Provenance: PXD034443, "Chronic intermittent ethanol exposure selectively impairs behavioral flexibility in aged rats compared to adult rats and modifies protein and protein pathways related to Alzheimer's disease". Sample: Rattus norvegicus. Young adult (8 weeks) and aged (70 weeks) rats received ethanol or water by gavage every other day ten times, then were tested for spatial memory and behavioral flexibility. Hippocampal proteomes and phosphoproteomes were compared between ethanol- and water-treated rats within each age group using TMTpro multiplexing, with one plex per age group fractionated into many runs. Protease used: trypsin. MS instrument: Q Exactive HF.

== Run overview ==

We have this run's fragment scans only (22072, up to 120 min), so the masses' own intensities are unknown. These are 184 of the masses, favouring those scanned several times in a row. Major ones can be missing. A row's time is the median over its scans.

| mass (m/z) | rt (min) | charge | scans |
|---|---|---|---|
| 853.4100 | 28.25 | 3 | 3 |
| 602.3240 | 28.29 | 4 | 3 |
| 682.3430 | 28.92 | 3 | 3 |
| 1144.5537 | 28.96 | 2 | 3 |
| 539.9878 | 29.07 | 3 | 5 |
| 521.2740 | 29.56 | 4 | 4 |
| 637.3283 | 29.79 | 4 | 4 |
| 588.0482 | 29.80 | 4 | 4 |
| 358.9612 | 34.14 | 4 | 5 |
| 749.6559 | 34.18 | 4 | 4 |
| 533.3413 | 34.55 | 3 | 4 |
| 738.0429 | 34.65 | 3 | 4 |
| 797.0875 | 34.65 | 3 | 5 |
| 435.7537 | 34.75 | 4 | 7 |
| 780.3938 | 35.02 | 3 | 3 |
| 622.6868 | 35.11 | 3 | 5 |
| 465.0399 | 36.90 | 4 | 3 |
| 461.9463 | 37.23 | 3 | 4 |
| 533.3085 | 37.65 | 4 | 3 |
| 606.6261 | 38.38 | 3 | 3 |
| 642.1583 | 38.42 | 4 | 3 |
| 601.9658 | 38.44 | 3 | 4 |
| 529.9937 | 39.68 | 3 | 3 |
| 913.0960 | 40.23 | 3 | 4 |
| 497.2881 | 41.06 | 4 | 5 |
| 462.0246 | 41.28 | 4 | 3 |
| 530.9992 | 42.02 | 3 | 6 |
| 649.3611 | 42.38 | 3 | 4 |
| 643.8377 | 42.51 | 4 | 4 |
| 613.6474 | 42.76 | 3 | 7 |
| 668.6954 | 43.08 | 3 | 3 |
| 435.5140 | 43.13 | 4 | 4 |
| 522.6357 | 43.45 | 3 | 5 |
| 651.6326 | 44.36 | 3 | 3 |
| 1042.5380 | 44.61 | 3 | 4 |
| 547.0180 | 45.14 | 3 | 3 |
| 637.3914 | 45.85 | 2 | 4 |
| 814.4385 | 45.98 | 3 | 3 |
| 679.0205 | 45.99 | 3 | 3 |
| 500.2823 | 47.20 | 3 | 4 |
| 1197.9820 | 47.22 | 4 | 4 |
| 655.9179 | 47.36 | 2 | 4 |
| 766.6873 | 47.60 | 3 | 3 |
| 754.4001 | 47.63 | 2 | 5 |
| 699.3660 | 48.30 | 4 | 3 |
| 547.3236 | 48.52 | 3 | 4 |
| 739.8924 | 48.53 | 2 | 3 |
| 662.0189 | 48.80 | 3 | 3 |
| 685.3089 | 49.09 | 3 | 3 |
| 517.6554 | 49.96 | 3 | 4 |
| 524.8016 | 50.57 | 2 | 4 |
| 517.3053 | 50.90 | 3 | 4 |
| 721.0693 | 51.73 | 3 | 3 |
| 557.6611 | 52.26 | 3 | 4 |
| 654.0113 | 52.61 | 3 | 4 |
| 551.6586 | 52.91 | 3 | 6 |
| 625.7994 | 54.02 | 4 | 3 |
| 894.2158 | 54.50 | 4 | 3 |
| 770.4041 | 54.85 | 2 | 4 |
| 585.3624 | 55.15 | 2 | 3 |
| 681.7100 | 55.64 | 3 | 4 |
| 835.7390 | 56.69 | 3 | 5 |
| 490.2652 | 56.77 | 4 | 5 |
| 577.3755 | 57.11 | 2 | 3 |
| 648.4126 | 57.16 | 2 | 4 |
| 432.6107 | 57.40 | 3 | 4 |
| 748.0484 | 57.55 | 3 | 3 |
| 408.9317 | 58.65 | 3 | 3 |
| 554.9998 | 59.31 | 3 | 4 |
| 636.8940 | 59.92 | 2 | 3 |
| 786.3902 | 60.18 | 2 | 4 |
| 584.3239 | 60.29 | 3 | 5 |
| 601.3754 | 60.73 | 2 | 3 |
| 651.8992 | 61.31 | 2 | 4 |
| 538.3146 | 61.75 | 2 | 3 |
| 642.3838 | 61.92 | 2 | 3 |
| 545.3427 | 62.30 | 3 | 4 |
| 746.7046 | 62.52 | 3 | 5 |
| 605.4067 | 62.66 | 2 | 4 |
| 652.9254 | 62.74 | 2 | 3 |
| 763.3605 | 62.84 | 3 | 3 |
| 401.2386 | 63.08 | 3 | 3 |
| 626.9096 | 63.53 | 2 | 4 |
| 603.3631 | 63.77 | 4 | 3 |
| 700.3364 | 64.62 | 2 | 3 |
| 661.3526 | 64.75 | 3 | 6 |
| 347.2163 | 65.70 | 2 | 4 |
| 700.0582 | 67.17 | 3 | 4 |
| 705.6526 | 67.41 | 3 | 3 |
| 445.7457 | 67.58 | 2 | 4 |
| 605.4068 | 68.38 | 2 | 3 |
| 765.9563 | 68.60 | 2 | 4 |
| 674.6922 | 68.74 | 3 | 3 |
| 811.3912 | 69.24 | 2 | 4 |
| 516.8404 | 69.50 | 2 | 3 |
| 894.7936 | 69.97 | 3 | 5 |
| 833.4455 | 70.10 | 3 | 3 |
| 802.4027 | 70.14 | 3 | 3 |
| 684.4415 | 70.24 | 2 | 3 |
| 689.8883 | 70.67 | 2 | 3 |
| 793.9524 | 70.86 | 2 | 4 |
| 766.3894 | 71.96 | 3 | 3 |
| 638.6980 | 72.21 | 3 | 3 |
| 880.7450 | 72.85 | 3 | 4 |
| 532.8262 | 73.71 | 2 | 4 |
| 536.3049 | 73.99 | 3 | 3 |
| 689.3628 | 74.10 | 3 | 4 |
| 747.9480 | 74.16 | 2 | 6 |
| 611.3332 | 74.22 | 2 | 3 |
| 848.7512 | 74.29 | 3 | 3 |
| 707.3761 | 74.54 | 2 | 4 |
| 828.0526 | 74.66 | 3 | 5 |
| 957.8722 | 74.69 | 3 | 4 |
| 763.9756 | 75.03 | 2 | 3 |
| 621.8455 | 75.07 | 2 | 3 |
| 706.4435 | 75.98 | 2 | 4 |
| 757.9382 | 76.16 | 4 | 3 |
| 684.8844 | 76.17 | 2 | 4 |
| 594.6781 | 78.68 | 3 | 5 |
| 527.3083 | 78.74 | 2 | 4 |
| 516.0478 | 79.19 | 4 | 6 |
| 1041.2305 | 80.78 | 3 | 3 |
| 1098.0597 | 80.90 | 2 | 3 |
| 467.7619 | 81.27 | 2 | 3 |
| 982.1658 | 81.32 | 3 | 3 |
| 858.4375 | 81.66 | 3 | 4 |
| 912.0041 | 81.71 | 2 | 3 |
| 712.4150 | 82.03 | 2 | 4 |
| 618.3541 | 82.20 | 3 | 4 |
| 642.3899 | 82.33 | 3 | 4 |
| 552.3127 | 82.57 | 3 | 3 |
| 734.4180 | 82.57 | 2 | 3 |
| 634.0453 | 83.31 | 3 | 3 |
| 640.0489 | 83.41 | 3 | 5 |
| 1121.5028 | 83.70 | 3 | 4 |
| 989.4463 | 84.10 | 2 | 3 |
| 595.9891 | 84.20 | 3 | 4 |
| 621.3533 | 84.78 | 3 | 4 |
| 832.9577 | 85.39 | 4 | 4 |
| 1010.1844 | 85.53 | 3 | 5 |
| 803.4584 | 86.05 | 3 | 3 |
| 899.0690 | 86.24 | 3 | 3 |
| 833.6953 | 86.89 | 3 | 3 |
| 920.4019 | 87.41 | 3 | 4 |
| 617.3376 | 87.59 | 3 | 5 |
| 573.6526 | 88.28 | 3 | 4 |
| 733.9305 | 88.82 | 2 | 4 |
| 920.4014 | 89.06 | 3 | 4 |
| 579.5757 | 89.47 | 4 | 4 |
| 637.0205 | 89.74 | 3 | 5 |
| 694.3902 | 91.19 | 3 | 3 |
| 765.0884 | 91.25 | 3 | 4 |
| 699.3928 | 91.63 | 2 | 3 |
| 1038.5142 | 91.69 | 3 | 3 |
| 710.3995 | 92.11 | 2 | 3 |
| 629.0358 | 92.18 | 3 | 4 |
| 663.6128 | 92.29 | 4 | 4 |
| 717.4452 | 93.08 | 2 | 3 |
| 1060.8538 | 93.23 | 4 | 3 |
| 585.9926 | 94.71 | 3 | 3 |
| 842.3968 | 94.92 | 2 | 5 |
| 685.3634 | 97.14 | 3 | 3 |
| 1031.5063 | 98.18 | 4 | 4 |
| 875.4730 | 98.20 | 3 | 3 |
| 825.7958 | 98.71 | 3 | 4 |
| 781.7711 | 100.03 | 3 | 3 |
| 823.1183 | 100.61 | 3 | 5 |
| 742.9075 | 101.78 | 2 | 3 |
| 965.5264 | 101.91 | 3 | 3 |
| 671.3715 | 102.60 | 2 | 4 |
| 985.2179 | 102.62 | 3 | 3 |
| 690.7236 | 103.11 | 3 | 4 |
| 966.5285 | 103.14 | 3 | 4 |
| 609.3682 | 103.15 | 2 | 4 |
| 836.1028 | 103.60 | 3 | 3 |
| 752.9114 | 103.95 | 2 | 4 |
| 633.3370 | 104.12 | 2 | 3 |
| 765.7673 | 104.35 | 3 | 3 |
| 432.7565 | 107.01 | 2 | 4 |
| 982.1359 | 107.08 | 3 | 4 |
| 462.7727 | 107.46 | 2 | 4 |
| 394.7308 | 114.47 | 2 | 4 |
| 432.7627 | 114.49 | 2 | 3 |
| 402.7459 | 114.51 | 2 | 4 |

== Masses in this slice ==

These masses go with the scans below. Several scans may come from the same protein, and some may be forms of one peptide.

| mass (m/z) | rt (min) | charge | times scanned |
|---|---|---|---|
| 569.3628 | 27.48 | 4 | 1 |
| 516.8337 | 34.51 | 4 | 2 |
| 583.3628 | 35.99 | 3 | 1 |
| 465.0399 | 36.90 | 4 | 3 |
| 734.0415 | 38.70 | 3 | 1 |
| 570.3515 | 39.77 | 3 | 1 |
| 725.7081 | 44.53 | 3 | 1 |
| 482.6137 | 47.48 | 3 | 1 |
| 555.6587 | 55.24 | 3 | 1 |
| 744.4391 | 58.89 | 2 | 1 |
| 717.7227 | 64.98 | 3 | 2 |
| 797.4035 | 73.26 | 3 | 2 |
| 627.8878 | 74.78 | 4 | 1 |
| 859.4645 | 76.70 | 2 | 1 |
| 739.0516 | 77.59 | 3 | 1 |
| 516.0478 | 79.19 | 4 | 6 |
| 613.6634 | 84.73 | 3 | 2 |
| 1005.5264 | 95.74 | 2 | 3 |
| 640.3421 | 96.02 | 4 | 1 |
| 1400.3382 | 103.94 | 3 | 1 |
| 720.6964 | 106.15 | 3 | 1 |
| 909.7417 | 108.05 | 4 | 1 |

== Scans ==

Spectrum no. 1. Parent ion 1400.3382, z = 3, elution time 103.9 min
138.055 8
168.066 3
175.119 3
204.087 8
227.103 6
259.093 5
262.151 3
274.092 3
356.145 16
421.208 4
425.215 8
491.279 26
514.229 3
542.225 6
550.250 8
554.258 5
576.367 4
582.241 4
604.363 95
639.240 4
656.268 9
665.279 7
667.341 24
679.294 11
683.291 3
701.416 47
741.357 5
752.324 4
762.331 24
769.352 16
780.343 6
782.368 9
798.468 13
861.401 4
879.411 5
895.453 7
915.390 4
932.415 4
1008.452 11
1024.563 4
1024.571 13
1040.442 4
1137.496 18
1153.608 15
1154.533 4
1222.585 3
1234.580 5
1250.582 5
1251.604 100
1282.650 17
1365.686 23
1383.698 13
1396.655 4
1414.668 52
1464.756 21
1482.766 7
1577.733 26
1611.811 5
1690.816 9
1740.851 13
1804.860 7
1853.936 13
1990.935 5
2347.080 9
Peptide call: (tmtpro)-ADLPPPEEETVEEIPEEWNLYYPMQLDLEYSR 99%
From: Evolutionarily conserved signaling intermediate in Toll pathway, mitochondrial (Ecsit, Q5XIC2)
Peak identities:
- 175.119: y1
- 262.151: y2
- 425.215: y3
- 554.258: y4
- 667.341: y5
- 782.368: y6
- 895.453: y7
- 1251.604: y10
- 1414.668: y11
- 1577.733: y12
- 1690.816: y13
- 1804.860: y14
- 1990.935: y15
- 491.279: b2
- 604.363: b3
- 701.416: b4
- 798.468: b5
- 1024.563: b7
- 1153.608: b8
- 1282.650: b9
- 1383.698: b10
- 1482.766: b11
- 1611.811: b12
- 1740.851: b13
- 1853.936: b14
- 1234.580: y10-NH3
- 1396.655: y11-H2O
- 1365.686: b10-H2O
- 1464.756: b11-H2O
- 576.367: a3
- 227.103: internal PE
- 259.093: internal EE
- 356.145: internal PEE
- 421.208: internal PPPE
- 542.225: internal PEEW
- 550.250: internal PPPEE
- 582.241: internal PPEEE
- 656.268: internal PEEWN
- 679.294: internal PPPEEE
- 683.291: internal PPEEET
- 769.352: internal PEEWNL

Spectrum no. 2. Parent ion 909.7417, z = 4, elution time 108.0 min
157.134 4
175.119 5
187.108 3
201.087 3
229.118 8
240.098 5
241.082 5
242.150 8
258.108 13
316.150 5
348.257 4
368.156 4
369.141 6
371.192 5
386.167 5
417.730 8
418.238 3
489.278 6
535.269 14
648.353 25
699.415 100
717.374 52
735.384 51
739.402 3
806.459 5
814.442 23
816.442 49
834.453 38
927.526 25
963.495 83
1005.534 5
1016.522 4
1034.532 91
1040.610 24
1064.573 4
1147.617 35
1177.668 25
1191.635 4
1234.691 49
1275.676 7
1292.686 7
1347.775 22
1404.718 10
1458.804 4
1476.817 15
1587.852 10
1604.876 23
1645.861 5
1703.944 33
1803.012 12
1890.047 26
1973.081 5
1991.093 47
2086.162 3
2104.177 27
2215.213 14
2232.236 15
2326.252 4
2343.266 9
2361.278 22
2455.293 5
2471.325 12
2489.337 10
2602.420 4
Peptide call: (tmtpro)-DDISVEALQEQLTSVVQEIGHLIDPIATAAR 99%
From: Talin 2 (Tln2, D3ZA84)
Peak identities:
- 175.119: y1
- 418.238: y4
- 489.278: y5
- 699.415: y7
- 814.442: y8
- 927.526: y9
- 1040.610: y10
- 1177.668: y11
- 1234.691: y12
- 1347.775: y13
- 1476.817: y14
- 1604.876: y15
- 1703.944: y16
- 1803.012: y17
- 1890.047: y18
- 1991.093: y19
- 2104.177: y20
- 2232.236: y21
- 2361.278: y22
- 2489.337: y23
- 2602.420: y24
- 535.269: b2
- 648.353: b3
- 735.384: b4
- 834.453: b5
- 963.495: b6
- 1034.532: b7
- 1147.617: b8
- 1275.676: b9
- 1404.718: b10
- 1645.861: b12
- 1458.804: y14-H2O
- 1587.852: y15-NH3
- 1973.081: y19-H2O
- 2086.162: y20-H2O
- 2215.213: y21-NH3
- 2343.266: y22-H2O
- 2471.325: y23-H2O
- 717.374: b4-H2O
- 816.442: b5-H2O
- 1016.522: b7-H2O
- 806.459: a5
- 187.108: internal SV
- 201.087: internal EA
- 229.118: internal DI
- 240.098: internal QE-H2O
- 242.150: internal LQ
- 258.108: internal QE
- 316.150: internal DIS
- 368.156: internal QEQ-H2O
- 371.192: internal LQE
- 386.167: internal QEQ

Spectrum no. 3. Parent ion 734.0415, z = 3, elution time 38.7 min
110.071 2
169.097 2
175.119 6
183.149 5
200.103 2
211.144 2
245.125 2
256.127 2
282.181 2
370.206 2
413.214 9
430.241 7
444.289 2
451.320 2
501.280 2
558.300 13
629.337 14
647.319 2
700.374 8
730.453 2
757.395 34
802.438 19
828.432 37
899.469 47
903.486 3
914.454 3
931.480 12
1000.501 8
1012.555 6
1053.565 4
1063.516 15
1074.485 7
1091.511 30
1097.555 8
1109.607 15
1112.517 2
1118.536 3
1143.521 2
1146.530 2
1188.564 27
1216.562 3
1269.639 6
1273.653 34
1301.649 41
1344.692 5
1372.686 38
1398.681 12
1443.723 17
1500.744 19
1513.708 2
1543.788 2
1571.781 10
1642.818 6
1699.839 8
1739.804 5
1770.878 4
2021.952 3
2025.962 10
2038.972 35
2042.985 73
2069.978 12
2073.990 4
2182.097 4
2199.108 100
Peptide call: (tmtpro)-RPEDEC(cam)PIAAGAAGAPASR 99%
From: PRKC apoptosis WT1 regulator protein (Pawr, Q62627)
Peak identities:
- 175.119: y1
- 430.241: y4
- 501.280: y5
- 558.300: y6
- 629.337: y7
- 700.374: y8
- 757.395: y9
- 828.432: y10
- 899.469: y11
- 1012.555: y12
- 1109.607: y13
- 1269.639: y14
- 1398.681: y15
- 1513.708: y16
- 1739.804: y18
- 802.438: b4
- 931.480: b5
- 1091.511: b6
- 1188.564: b7
- 1301.649: b8
- 1372.686: b9
- 1443.723: b10
- 1500.744: b11
- 1571.781: b12
- 1642.818: b13
- 1699.839: b14
- 1770.878: b15
- 245.125: y2-NH3
- 413.214: y4-NH3
- 914.454: b5-NH3
- 1074.485: b6-NH3
- 903.486: a5
- 1063.516: a6
- 1273.653: a8
- 1344.692: a9
- 1543.788: a12
- 169.097: internal AP
- 183.149: internal PI-CO
- 200.103: internal AAG
- 211.144: internal PI
- 256.127: internal PAS
- 282.181: internal PIA

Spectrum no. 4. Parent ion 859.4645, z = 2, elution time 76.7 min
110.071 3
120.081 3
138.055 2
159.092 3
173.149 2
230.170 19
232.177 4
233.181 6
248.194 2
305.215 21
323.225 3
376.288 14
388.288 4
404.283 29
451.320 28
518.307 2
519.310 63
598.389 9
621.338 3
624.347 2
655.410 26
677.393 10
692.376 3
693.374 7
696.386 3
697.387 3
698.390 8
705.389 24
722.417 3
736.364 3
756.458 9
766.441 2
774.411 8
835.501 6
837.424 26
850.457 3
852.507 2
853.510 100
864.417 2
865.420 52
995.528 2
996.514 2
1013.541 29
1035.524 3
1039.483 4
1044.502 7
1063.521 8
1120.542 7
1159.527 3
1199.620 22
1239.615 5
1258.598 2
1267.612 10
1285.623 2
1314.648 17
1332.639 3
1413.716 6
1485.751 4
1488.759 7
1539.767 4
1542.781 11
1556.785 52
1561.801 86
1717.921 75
Peptide call: (tmtpro)-VDWC(cam)PTGFK(tmtpro) 99%
From: Tubulin alpha-1A chain (Tuba1a, P68370) (or a close relative)
Peak identities:
- 451.320: y1
- 598.389: y2
- 655.410: y3
- 756.458: y4
- 853.510: y5
- 1013.541: y6
- 1199.620: y7
- 1314.648: y8
- 404.283: b1
- 519.310: b2
- 705.389: b3
- 865.420: b4
- 1063.521: b6
- 1120.542: b7
- 1267.612: b8
- 835.501: y5-H2O
- 995.528: y6-H2O
- 996.514: y6-NH3
- 376.288: a1
- 677.393: a3
- 837.424: a4
- 1035.524: a6
- 1239.615: a8
- 850.457: precursor-H2O(2+)
- 1717.921: precursor
- 120.081: imm(F)
- 159.092: imm(W)
- 305.215: cleaved tag

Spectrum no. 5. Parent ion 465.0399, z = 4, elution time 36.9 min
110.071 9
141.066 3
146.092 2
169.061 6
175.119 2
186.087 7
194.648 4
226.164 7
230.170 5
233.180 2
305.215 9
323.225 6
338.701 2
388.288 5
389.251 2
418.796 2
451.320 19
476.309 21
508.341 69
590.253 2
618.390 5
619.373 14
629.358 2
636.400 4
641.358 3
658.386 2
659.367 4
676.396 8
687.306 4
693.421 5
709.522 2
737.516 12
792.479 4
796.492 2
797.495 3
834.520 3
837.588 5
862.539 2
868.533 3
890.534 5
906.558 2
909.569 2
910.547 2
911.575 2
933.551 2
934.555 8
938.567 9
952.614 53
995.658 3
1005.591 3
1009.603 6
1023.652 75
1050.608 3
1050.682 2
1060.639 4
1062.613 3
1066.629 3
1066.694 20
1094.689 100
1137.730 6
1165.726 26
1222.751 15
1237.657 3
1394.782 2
Peptide call: (tmtpro)-K(tmtpro)VDAAAGQGK(tmtpro) 99%
From: Ribosome-binding protein 1 (Rrbp1, F1M853)
Peak identities:
- 451.320: y1
- 226.164: y1(2+)
- 508.341: y2
- 636.400: y3
- 693.421: y4
- 737.516: b1
- 418.796: b2(2+)
- 476.309: b3(2+)
- 618.390: y3-H2O
- 619.373: y3-NH3
- 676.396: y4-NH3
- 338.701: y4-NH3(2+)
- 709.522: a1
- 305.215: cleaved tag

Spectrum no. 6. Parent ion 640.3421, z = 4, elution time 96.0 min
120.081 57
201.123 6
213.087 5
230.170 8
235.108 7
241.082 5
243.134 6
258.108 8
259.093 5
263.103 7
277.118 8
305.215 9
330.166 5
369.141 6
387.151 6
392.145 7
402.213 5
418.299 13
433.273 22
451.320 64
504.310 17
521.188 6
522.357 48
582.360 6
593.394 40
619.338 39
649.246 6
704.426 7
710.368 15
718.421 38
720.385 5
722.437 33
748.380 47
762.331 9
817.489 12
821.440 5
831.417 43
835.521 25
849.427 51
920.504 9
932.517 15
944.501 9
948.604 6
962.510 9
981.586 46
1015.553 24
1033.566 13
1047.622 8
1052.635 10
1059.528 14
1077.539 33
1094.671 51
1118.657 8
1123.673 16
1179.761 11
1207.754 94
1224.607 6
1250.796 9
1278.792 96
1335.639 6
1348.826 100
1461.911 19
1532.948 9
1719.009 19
Peptide call: (tmtpro)-QADETLDFEEQILEAAK(tmtpro) 99%
From: Talin 2 (Tln2, D3ZA84)
Peak identities:
- 451.320: y1
- 522.357: y2
- 593.394: y3
- 722.437: y4
- 835.521: y5
- 948.604: y6
- 433.273: b1
- 504.310: b2
- 619.338: b3
- 748.380: b4
- 849.427: b5
- 962.510: b6
- 1077.539: b7
- 1224.607: b8
- 704.426: y4-H2O
- 831.417: b5-H2O
- 944.501: b6-H2O
- 1059.528: b7-H2O
- 1335.639: b9-H2O
- 720.385: a4
- 235.108: internal DF-CO
- 241.082: internal EE-H2O
- 243.134: internal LE
- 258.108: internal EQ
- 259.093: internal EE
- 263.103: internal DF
- 277.118: internal FE
- 330.166: internal TLD
- 369.141: internal EEQ-H2O
- 387.151: internal EEQ
- 392.145: internal DFE
- 521.188: internal DFEE
- 120.081: imm(F)
- 305.215: cleaved tag

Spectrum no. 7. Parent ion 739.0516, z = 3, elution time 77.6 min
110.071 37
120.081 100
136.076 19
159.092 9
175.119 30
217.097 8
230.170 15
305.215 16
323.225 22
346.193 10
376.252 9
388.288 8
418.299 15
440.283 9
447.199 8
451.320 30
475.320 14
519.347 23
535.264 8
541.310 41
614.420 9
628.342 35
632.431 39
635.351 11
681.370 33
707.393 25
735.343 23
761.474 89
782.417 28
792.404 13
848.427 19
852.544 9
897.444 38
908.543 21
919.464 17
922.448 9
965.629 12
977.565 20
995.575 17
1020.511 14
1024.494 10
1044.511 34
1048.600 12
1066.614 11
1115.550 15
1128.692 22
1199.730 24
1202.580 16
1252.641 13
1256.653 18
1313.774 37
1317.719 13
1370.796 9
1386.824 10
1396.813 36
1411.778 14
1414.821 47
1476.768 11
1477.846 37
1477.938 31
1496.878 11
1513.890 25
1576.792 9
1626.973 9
Peptide call: no reliable match

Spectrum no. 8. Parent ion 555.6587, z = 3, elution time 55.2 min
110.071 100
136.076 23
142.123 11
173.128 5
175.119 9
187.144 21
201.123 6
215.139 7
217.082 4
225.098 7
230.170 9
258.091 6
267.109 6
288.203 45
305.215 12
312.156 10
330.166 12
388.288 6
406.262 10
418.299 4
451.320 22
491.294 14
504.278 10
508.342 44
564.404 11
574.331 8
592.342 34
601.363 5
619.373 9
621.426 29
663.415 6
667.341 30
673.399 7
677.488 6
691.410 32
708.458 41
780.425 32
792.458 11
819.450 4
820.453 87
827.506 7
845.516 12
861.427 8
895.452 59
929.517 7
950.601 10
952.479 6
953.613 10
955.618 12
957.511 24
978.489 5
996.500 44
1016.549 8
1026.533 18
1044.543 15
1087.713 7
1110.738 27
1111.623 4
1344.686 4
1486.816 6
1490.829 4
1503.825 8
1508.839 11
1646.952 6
Peptide call: (tmtpro)-WTVEHSLGK(tmtpro) 99%
From: Ubiquinol-cytochrome c reductase complex assembly factor 4 (Uqcc4, D4ACY1)
Peak identities:
- 451.320: y1
- 508.342: y2
- 621.426: y3
- 708.458: y4
- 845.516: y5
- 491.294: b1
- 592.342: b2
- 691.410: b3
- 820.453: b4
- 957.511: b5
- 1044.543: b6
- 827.506: y5-H2O
- 574.331: b2-H2O
- 673.399: b3-H2O
- 1026.533: b6-H2O
- 663.415: a3
- 792.458: a4
- 929.517: a5
- 1016.549: a6
- 173.128: internal TV-CO
- 201.123: internal TV
- 225.098: internal HS
- 267.109: internal EH
- 312.156: internal TVE-H2O
- 330.166: internal TVE
- 110.071: imm(H)
- 305.215: cleaved tag

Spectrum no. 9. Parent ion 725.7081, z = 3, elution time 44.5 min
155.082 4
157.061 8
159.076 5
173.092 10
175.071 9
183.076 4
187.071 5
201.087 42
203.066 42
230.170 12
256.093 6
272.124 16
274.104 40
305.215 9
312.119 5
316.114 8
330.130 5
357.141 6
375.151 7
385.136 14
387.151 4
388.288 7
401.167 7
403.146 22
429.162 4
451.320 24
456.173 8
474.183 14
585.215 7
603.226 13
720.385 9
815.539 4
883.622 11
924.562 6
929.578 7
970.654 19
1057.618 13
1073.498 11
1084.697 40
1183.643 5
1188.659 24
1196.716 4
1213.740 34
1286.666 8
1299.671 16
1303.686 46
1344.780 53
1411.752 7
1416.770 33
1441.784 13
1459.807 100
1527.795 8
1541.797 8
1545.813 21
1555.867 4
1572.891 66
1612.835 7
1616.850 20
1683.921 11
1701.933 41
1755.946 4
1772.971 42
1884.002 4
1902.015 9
Peptide call: SDAEAEIDMENSK(tmtpro)K(tmtpro) 99%
From: Talin 2 (Tln2, D3ZA84)
Peak identities:
- 451.320: y1
- 883.622: y2
- 970.654: y3
- 1084.697: y4
- 1213.740: y5
- 1344.780: y6
- 1459.807: y7
- 1572.891: y8
- 1701.933: y9
- 1772.971: y10
- 1902.015: y11
- 203.066: b2
- 274.104: b3
- 403.146: b4
- 474.183: b5
- 603.226: b6
- 1196.716: y5-NH3
- 1441.784: y7-H2O
- 1555.867: y8-NH3
- 1683.921: y9-H2O
- 1755.946: y10-NH3
- 1884.002: y11-H2O
- 256.093: b3-H2O
- 385.136: b4-H2O
- 456.173: b5-H2O
- 585.215: b6-H2O
- 175.071: a2
- 375.151: a4
- 159.076: internal DA-CO
- 173.092: internal AE-CO
- 183.076: internal AE-H2O
- 187.071: internal DA
- 201.087: internal AE
- 272.124: internal AEA
- 312.119: internal EAE-H2O
- 316.114: internal DAE
- 330.130: internal EAE
- 387.151: internal DAEA
- 401.167: internal AEAE
- 305.215: cleaved tag

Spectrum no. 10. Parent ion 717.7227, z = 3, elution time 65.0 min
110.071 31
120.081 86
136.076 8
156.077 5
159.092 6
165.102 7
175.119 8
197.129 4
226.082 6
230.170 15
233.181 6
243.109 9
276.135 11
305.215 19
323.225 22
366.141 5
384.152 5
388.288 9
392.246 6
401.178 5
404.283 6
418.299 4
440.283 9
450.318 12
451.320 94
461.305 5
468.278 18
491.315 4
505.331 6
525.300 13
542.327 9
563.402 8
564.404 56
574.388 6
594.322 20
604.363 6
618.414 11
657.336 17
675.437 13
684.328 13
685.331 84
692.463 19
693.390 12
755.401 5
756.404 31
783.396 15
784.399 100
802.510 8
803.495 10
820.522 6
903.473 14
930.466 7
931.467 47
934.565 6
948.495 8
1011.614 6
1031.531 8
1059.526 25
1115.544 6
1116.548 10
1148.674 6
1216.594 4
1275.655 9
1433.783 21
Peptide call: (tmtpro)-YGC(cam)VFQGTNQQIK(tmtpro) 99%
From: TNF receptor-associated factor (Traf3, A0A0G2K7X2)
Peak identities:
- 451.320: y1
- 564.404: y2
- 692.463: y3
- 820.522: y4
- 934.565: y5
- 468.278: b1
- 525.300: b2
- 685.331: b3
- 784.399: b4
- 931.467: b5
- 1059.526: b6
- 1116.548: b7
- 675.437: y3-NH3
- 802.510: y4-H2O
- 803.495: y4-NH3
- 440.283: a1
- 657.336: a3
- 756.404: a4
- 903.473: a5
- 1031.531: a6
- 243.109: internal NQ
- 276.135: internal FQ
- 401.178: internal QGTN
- 120.081: imm(F)
- 136.076: imm(Y)
- 305.215: cleaved tag

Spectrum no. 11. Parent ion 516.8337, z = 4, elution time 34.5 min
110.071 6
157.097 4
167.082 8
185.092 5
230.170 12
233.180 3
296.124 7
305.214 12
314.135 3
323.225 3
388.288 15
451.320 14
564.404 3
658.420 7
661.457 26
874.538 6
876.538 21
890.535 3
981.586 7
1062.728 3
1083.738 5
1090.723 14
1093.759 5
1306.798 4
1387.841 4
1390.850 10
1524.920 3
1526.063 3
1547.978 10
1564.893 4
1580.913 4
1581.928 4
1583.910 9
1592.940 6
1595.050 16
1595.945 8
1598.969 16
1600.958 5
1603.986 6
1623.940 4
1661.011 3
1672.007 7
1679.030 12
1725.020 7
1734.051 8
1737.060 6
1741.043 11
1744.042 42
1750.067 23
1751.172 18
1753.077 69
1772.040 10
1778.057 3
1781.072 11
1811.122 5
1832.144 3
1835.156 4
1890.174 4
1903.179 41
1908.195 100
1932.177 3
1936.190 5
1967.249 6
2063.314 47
Peptide call: (tmtpro)-EK(tmtpro)DTVK(tmtpro)K(tmtpro) 80%
From: Ribosome-binding protein 1 (Rrbp1, F1M853), if the peptide is right
Peak identities:
- 451.320: y1
- 1083.738: y4
- 981.586: b3
- 305.214: cleaved tag

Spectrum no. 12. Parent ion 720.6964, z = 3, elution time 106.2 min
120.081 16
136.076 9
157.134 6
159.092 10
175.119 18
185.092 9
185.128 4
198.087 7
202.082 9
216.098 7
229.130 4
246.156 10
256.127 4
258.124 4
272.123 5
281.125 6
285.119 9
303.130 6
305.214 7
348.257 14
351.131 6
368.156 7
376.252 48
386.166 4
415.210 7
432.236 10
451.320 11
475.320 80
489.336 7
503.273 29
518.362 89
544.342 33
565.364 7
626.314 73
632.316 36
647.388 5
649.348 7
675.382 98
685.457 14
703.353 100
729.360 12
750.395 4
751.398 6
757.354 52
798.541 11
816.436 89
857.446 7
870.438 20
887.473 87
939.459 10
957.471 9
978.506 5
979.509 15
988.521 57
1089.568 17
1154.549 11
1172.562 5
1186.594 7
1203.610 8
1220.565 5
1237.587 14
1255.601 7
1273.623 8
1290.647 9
Peptide call: (tmtpro)-AVC(triox)MLSNTTAIAEAWAR 90%
From: Tubulin alpha-1A chain (Tuba1a, P68370) (or a close relative)
Peak identities:
- 175.119: y1
- 246.156: y2
- 432.236: y3
- 503.273: y4
- 632.316: y5
- 703.353: y6
- 816.436: y7
- 887.473: y8
- 988.521: y9
- 1089.568: y10
- 1203.610: y11
- 1290.647: y12
- 376.252: b1
- 475.320: b2
- 626.314: b3
- 757.354: b4
- 870.438: b5
- 957.471: b6
- 1172.562: b8
- 229.130: y2-NH3
- 415.210: y3-NH3
- 1186.594: y11-NH3
- 939.459: b6-H2O
- 1154.549: b8-H2O
- 1255.601: b9-H2O
- 348.257: a1
- 729.360: a4
- 157.134: internal AI-CO
- 185.128: internal AI
- 198.087: internal NT-H2O
- 202.082: internal SN
- 216.098: internal NT
- 258.124: internal AW
- 272.123: internal AEA
- 285.119: internal SNT-H2O
- 303.130: internal SNT
- 159.092: imm(W)
- 305.214: cleaved tag

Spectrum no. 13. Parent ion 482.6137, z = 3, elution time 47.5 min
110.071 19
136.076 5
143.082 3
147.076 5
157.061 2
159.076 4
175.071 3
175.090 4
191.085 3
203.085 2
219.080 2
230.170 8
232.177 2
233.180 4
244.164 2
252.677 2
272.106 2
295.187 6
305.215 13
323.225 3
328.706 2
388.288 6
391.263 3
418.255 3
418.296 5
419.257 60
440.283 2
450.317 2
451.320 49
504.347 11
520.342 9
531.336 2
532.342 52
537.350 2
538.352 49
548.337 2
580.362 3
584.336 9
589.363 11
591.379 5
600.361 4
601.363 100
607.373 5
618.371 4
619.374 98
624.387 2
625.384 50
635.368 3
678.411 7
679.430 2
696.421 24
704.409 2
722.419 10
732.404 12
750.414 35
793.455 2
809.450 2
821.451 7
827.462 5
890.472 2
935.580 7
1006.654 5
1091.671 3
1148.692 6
Peptide call: (tmtpro)-NISMASSK(tmtpro) 99%
From: Talin 2 (Tln2, D3ZA84)
Peak identities:
- 451.320: y1
- 538.352: y2
- 625.384: y3
- 696.421: y4
- 827.462: y5
- 419.257: b1
- 532.342: b2
- 619.374: b3
- 750.414: b4
- 821.451: b5
- 520.342: y2-H2O
- 607.373: y3-H2O
- 678.411: y4-H2O
- 809.450: y5-H2O
- 601.363: b3-H2O
- 732.404: b4-H2O
- 890.472: b6-H2O
- 391.263: a1
- 504.347: a2
- 591.379: a3
- 722.419: a4
- 793.455: a5
- 147.076: internal SS-CO
- 157.061: internal SS-H2O
- 159.076: internal AS
- 175.071: internal SS
- 175.090: internal MA-CO
- 191.085: internal SM-CO
- 203.085: internal MA
- 219.080: internal SM
- 305.215: cleaved tag

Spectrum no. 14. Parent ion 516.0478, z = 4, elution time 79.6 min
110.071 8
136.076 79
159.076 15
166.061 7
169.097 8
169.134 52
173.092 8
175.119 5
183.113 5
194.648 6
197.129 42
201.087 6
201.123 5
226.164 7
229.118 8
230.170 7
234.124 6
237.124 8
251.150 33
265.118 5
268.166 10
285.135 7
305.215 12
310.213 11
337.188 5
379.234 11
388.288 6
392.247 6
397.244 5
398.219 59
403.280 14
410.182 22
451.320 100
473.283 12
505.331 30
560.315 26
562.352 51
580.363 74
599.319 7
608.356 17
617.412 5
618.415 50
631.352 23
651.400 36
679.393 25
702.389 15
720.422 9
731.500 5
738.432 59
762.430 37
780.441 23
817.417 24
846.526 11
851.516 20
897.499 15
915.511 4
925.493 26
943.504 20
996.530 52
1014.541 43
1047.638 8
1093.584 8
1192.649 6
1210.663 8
Peptide call: IHFPLATYAPVISAEK(tmtpro) 99%
From: Tubulin alpha-1A chain (Tuba1a, P68370) (or a close relative)
Peak identities:
- 451.320: y1
- 226.164: y1(2+)
- 580.363: y2
- 651.400: y3
- 738.432: y4
- 851.516: y5
- 1047.638: y7
- 251.150: b2
- 398.219: b3
- 608.356: b5
- 679.393: b6
- 780.441: b7
- 943.504: b8
- 1014.541: b9
- 1210.663: b11
- 562.352: y2-H2O
- 720.422: y4-H2O
- 897.499: y14-NH3(2+)
- 762.430: b7-H2O
- 925.493: b8-H2O
- 996.530: b9-H2O
- 1093.584: b10-H2O
- 1192.649: b11-H2O
- 915.511: a8
- 159.076: internal SA
- 169.097: internal AP
- 169.134: internal PV-CO
- 173.092: internal AT
- 183.113: internal IS-H2O
- 197.129: internal PV
- 201.087: internal AE
- 201.123: internal IS
- 237.124: internal TY-CO
- 265.118: internal TY
- 268.166: internal APV
- 285.135: internal HF
- 310.213: internal PVI
- 397.244: internal PVIS
- 110.071: imm(H)
- 136.076: imm(Y)
- 305.215: cleaved tag

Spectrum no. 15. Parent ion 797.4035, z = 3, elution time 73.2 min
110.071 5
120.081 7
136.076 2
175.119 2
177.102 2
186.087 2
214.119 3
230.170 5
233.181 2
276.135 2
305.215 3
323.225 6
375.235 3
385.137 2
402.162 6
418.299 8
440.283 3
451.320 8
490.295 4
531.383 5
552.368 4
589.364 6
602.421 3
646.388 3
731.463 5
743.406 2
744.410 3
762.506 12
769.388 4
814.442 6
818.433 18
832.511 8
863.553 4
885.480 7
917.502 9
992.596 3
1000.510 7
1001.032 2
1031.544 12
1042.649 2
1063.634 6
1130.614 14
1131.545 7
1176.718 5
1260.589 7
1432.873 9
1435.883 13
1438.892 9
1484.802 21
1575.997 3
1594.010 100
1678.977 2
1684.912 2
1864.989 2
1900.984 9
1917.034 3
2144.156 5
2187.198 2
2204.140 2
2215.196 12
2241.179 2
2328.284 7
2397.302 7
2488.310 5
Peptide call: (tmtpro)-GQVGGDVNVEMDAAPGVDLSR 99%
From: Keratin, type I cytoskeletal 42 (Krt42, Q6IFU7) (or a close relative)
Peak identities:
- 175.119: y1
- 375.235: y3
- 743.406: y7
- 814.442: y8
- 885.480: y9
- 1000.510: y10
- 1131.545: y11
- 1260.589: y12
- 490.295: b2
- 589.364: b3
- 646.388: b4
- 818.433: b6
- 917.502: b7
- 1031.544: b8
- 1130.614: b9
- 214.119: internal VGG
- 305.215: cleaved tag

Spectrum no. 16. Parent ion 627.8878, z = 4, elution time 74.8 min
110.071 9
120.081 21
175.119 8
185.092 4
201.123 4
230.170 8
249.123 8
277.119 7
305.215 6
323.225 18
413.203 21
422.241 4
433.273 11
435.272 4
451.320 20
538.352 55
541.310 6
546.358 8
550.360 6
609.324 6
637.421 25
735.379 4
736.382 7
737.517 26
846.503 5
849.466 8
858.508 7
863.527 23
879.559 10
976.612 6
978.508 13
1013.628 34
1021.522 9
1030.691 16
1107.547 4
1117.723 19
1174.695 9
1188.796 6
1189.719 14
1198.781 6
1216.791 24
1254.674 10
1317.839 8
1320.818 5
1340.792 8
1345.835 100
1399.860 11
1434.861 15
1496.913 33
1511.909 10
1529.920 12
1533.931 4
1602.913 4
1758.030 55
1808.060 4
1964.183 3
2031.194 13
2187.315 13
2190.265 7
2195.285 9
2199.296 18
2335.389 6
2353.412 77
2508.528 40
Peptide call: (tmtpro)-K(tmtpro)PPVSVEPSLDIVSK(tmtpro) selected as M+1 99%
From: Ribosome-binding protein 1 (Rrbp1, F1M853)
Peak identities:
- 451.320: y1
- 538.352: y2
- 637.421: y3
- 433.273: y5(2+)
- 737.517: b1
- 1030.691: b4
- 1117.723: b5
- 1216.791: b6
- 1345.835: b7
- 1529.920: b9
- 1758.030: b11
- 550.360: b5-H2O(2+)
- 1198.781: b6-H2O
- 1511.909: b9-H2O
- 1188.796: a6
- 1317.839: a7
- 413.203: internal SVEP
- 609.324: internal PPVSVE
- 305.215: cleaved tag

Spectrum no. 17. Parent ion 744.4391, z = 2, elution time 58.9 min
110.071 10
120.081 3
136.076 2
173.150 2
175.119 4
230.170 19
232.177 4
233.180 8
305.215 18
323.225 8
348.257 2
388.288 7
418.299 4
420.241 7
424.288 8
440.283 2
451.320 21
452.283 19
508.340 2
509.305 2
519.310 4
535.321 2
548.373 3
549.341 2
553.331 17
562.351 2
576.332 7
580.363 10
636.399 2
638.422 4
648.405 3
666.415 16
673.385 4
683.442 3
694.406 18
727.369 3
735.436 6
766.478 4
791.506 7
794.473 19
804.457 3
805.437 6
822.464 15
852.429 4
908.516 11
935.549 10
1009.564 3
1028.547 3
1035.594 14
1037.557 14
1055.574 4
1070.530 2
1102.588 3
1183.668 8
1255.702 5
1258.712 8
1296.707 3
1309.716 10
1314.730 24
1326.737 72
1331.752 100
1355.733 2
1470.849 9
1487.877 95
Peptide call: (tmtpro)-FTLQNEK(tmtpro) 99%
From: Phospholipid scramblase 1 (Plscr1, P58195)
Peak identities:
- 451.320: y1
- 580.363: y2
- 694.406: y3
- 822.464: y4
- 935.549: y5
- 452.283: b1
- 553.331: b2
- 666.415: b3
- 794.473: b4
- 908.516: b5
- 1037.557: b6
- 562.351: y2-H2O
- 804.457: y4-H2O
- 805.437: y4-NH3
- 535.321: b2-H2O
- 648.405: b3-H2O
- 424.288: a1
- 638.422: a3
- 766.478: a4
- 1009.564: a6
- 735.436: precursor-H2O(2+)
- 1487.877: precursor
- 120.081: imm(F)
- 305.215: cleaved tag

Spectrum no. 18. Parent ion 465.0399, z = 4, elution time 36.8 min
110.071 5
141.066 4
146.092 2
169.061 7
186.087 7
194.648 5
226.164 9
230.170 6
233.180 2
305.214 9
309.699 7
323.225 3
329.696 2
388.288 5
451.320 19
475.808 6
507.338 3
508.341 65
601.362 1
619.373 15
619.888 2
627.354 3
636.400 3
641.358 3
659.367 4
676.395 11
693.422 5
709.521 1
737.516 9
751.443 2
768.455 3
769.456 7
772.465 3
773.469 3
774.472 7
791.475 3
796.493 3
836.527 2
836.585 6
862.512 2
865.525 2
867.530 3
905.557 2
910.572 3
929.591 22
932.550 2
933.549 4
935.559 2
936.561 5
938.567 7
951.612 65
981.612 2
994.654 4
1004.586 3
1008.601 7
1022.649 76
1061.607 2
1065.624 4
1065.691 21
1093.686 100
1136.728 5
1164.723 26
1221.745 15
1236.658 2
The same precursor as scan 5 and at about the same time. The peaks in common include that scan's b1, y1, y1(2+), y2, y3 and y4.
Peptide call: (tmtpro)-K(tmtpro)VDAAAGQGK(tmtpro) 99%
From: Ribosome-binding protein 1 (Rrbp1, F1M853)
Peak identities:
- 451.320: y1
- 226.164: y1(2+)
- 508.341: y2
- 636.400: y3
- 693.422: y4
- 737.516: b1
- 836.585: b2
- 951.612: b3
- 1022.649: b4
- 1093.686: b5
- 1164.723: b6
- 1221.745: b7
- 619.373: y3-NH3
- 676.395: y4-NH3
- 709.521: a1
- 994.654: a4
- 1065.691: a5
- 1136.728: a6
- 186.087: internal GQ
- 305.214: cleaved tag

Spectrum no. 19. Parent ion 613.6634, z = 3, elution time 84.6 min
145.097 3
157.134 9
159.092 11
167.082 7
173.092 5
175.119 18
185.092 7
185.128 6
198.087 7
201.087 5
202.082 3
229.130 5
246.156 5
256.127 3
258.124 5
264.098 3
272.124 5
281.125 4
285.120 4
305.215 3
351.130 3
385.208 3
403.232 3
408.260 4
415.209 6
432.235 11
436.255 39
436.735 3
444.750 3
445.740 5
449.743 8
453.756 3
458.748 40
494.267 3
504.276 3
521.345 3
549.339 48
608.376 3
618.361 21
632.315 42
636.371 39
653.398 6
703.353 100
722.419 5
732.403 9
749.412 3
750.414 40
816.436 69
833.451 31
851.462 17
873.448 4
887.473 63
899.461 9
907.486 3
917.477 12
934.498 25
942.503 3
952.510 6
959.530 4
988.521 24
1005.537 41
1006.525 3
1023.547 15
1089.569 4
Against scan 12, this peptide measures about 321.10 Da lighter. The peaks in common include scan 12's y2, y3, y5, y6, y7, y8, y9 and y10. Shifted by that mass: that scan's b4 to 436.255 (b1 here), b5 to 549.339 (b2 here), b6 to 636.371 (b3 here), b8 to 851.462 (b5 here).
Peptide call: (tmtpro)-MLSNTTAIAEAWAR 99%
From: Tubulin alpha-1A chain (Tuba1a, P68370) (or a close relative)
Peak identities:
- 175.119: y1
- 246.156: y2
- 432.235: y3
- 632.315: y5
- 703.353: y6
- 816.436: y7
- 887.473: y8
- 988.521: y9
- 1089.569: y10
- 436.255: b1
- 549.339: b2
- 636.371: b3
- 750.414: b4
- 851.462: b5
- 952.510: b6
- 1023.547: b7
- 229.130: y2-NH3
- 415.209: y3-NH3
- 618.361: b3-H2O
- 732.403: b4-H2O
- 833.451: b5-H2O
- 934.498: b6-H2O
- 1005.537: b7-H2O
- 1006.525: b7-NH3
- 408.260: a1
- 521.345: a2
- 608.376: a3
- 722.419: a4
- 145.097: internal TA-CO
- 157.134: internal AI-CO
- 173.092: internal TA
- 185.128: internal AI
- 201.087: internal AE
- 202.082: internal SN
- 258.124: internal AW
- 272.124: internal AEA
- 385.208: internal AIAE
- 159.092: imm(W)
- 305.215: cleaved tag

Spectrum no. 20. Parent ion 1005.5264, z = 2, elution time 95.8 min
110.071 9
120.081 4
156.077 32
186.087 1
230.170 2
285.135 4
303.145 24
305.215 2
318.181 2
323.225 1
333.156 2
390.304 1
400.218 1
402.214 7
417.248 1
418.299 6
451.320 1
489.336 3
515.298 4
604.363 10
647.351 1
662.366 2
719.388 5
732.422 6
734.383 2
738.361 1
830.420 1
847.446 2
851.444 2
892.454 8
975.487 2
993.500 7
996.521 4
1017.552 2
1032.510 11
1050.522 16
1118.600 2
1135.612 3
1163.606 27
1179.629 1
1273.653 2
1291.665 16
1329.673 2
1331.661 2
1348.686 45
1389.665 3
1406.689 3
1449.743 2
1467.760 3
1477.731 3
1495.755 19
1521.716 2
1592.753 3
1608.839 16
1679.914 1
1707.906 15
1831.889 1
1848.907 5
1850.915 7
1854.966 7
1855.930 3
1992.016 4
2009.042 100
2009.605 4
Peptide call: (tmtpro)-LADQC(cam)TGLQGFLVFH 99%
From: Tubulin alpha-1A chain (Tuba1a, P68370) (or a close relative)
Peak identities:
- 156.077: y1
- 303.145: y2
- 402.214: y3
- 515.298: y4
- 662.366: y5
- 719.388: y6
- 847.446: y7
- 1017.552: y9
- 1118.600: y10
- 1406.689: y12
- 1521.716: y13
- 1592.753: y14
- 418.299: b1
- 489.336: b2
- 604.363: b3
- 732.422: b4
- 892.454: b5
- 993.500: b6
- 1050.522: b7
- 1163.606: b8
- 1291.665: b9
- 1348.686: b10
- 1495.755: b11
- 1608.839: b12
- 1707.906: b13
- 1854.966: b14
- 285.135: y2-H2O
- 830.420: y7-NH3
- 1389.665: y12-NH3
- 975.487: b6-H2O
- 1032.510: b7-H2O
- 1273.653: b9-H2O
- 1331.661: b10-NH3
- 1477.731: b11-H2O
- 390.304: a1
- 1135.612: a8
- 1467.760: a11
- 1679.914: a13
- 996.521: precursor-H2O(2+)
- 186.087: internal QG
- 318.181: internal GFL
- 333.156: internal QGF
- 400.218: internal TGLQ
- 417.248: internal GFLV
- 110.071: imm(H)
- 120.081: imm(F)
- 305.215: cleaved tag

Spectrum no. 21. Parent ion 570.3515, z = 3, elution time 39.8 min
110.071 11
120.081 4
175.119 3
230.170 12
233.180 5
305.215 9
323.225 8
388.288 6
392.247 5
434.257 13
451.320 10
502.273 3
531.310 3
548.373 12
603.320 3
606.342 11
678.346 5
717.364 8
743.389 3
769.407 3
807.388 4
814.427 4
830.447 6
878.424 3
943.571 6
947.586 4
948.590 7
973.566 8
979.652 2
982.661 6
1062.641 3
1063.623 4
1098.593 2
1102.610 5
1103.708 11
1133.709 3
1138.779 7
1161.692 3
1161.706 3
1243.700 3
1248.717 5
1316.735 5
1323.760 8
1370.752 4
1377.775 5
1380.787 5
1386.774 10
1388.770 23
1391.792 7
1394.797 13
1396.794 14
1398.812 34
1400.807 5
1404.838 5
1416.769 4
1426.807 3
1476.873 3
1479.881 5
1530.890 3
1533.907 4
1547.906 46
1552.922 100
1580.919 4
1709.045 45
Peptide call: (tmtpro)-SVDYGK(tmtpro)K(tmtpro) 55%
From: Tubulin alpha-1A chain (Tuba1a, P68370) (or a close relative), if the peptide is right
Peak identities:
- 451.320: y1
- 1103.708: y4
- 392.247: b1
- 606.342: b3
- 769.407: b4
- 1709.045: precursor
- 305.215: cleaved tag

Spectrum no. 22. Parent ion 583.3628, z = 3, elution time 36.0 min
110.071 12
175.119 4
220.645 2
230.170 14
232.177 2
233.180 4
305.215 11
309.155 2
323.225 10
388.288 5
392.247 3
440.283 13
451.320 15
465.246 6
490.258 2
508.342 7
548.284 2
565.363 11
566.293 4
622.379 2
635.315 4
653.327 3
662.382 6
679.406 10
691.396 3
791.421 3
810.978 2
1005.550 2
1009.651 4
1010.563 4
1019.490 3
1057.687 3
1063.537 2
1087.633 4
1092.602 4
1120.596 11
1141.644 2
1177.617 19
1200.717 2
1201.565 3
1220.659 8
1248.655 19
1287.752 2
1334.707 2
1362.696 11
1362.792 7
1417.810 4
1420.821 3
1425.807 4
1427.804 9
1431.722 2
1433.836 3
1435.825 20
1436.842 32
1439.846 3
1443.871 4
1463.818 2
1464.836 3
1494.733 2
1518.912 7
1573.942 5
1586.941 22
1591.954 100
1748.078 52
Peptide call: (tmtpro)-SIGESSK(tmtpro)K(tmtpro) 90%
From: Talin 2 (Tln2, D3ZA84)
Peak identities:
- 451.320: y1
- 1057.687: y4
- 622.379: y6(2+)
- 392.247: b1
- 691.396: b4
- 1748.078: precursor
- 305.215: cleaved tag

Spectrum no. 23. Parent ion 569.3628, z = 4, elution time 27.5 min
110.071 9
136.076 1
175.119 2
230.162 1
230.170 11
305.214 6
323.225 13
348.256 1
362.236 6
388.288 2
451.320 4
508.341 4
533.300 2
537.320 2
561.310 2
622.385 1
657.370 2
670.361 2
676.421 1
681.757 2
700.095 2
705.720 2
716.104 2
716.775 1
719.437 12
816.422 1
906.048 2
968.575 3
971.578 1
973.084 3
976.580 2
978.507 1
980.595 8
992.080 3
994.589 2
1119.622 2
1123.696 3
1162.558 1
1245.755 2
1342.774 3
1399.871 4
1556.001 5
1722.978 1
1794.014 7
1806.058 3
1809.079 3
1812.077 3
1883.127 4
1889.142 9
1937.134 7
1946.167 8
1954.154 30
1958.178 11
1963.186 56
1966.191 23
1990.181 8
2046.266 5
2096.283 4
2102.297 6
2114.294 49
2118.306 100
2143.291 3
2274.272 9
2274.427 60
Peptide call: K(tmtpro)K(tmtpro)EEK(tmtpro)PNGK(tmtpro) 55%; (tmtpro)-KK(tmtpro)EEK(tmtpro)PNGK(tmtpro) 35%
The doubt is over which residue is modified.
From: Ribosome-binding protein 1 (Rrbp1, F1M853)
Peak identities (first sequence):
- 451.320: y1
- 508.341: y2
- 622.385: y3
- 719.437: y4
- 1123.696: b4
- 1556.001: b5
- 2274.427: precursor
- 305.214: cleaved tag

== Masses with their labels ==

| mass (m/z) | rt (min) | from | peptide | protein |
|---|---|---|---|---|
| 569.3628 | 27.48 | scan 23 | K(tmtpro)K(tmtpro)EEK(tmtpro)PNGK(tmtpro) (site uncertain) | Rrbp1 |
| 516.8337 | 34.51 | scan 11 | (tmtpro)-EK(tmtpro)DTVK(tmtpro)K(tmtpro) (uncertain) | Rrbp1, if the peptide is right |
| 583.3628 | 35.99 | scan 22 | (tmtpro)-SIGESSK(tmtpro)K(tmtpro) | Tln2 |
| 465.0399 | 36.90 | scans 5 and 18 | (tmtpro)-K(tmtpro)VDAAAGQGK(tmtpro) | Rrbp1 |
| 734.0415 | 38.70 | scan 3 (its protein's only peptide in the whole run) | (tmtpro)-RPEDEC(cam)PIAAGAAGAPASR | Pawr (rests on one peptide) |
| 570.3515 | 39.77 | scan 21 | (tmtpro)-SVDYGK(tmtpro)K(tmtpro) (uncertain) | Tuba1a (or a close relative), if the peptide is right |
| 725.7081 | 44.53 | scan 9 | SDAEAEIDMENSK(tmtpro)K(tmtpro) | Tln2 |
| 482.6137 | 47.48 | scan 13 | (tmtpro)-NISMASSK(tmtpro) | Tln2 |
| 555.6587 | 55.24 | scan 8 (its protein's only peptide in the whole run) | (tmtpro)-WTVEHSLGK(tmtpro) | Uqcc4 (rests on one peptide) |
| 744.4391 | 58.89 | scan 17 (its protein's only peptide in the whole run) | (tmtpro)-FTLQNEK(tmtpro) | Plscr1 (rests on one peptide) |
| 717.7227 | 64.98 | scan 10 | (tmtpro)-YGC(cam)VFQGTNQQIK(tmtpro) | Traf3 |
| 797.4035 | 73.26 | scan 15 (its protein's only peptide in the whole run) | (tmtpro)-GQVGGDVNVEMDAAPGVDLSR | Krt42 (or a close relative) (rests on one peptide) |
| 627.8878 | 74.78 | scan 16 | (tmtpro)-K(tmtpro)PPVSVEPSLDIVSK(tmtpro) selected as M+1 | Rrbp1 |
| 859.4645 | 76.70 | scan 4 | (tmtpro)-VDWC(cam)PTGFK(tmtpro) | Tuba1a (or a close relative) |
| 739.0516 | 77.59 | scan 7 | unknown | - |
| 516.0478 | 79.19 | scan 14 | IHFPLATYAPVISAEK(tmtpro) | Tuba1a (or a close relative) |
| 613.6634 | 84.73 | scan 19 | (tmtpro)-MLSNTTAIAEAWAR | Tuba1a (or a close relative) |
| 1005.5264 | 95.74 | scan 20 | (tmtpro)-LADQC(cam)TGLQGFLVFH | Tuba1a (or a close relative) |
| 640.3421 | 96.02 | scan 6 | (tmtpro)-QADETLDFEEQILEAAK(tmtpro) | Tln2 |
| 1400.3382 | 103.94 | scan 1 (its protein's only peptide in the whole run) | (tmtpro)-ADLPPPEEETVEEIPEEWNLYYPMQLDLEYSR | Ecsit (rests on one peptide) |
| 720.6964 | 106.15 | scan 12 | (tmtpro)-AVC(triox)MLSNTTAIAEAWAR | Tuba1a (or a close relative) |
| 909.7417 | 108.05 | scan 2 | (tmtpro)-DDISVEALQEQLTSVVQEIGHLIDPIATAAR | Tln2 |

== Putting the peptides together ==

- Scans 2, 6, 9, 13 and 22: 5 peptides of Talin 2 (Tln2, D3ZA84). These scans cover residues 847-860, 1219-1226, 1311-1318, 1695-1725 and 2337-2353 of its 2559 residues.
- Scans 4, 12, 14, 19 and 20: 5 peptides of Tubulin alpha-1A chain (Tuba1a, P68370). These scans cover residues 125-139, 265-280, 344-352 and 374-390 of its 451 residues. Each could also come from a close relative. Scan 21 may belong here too.
- Scans 5, 16, 18 and 23: 3 peptides of Ribosome-binding protein 1 (Rrbp1, F1M853). These scans cover residues 74-82, 641-650 and 1146-1160 of its 1453 residues. Scan 11 may belong here too.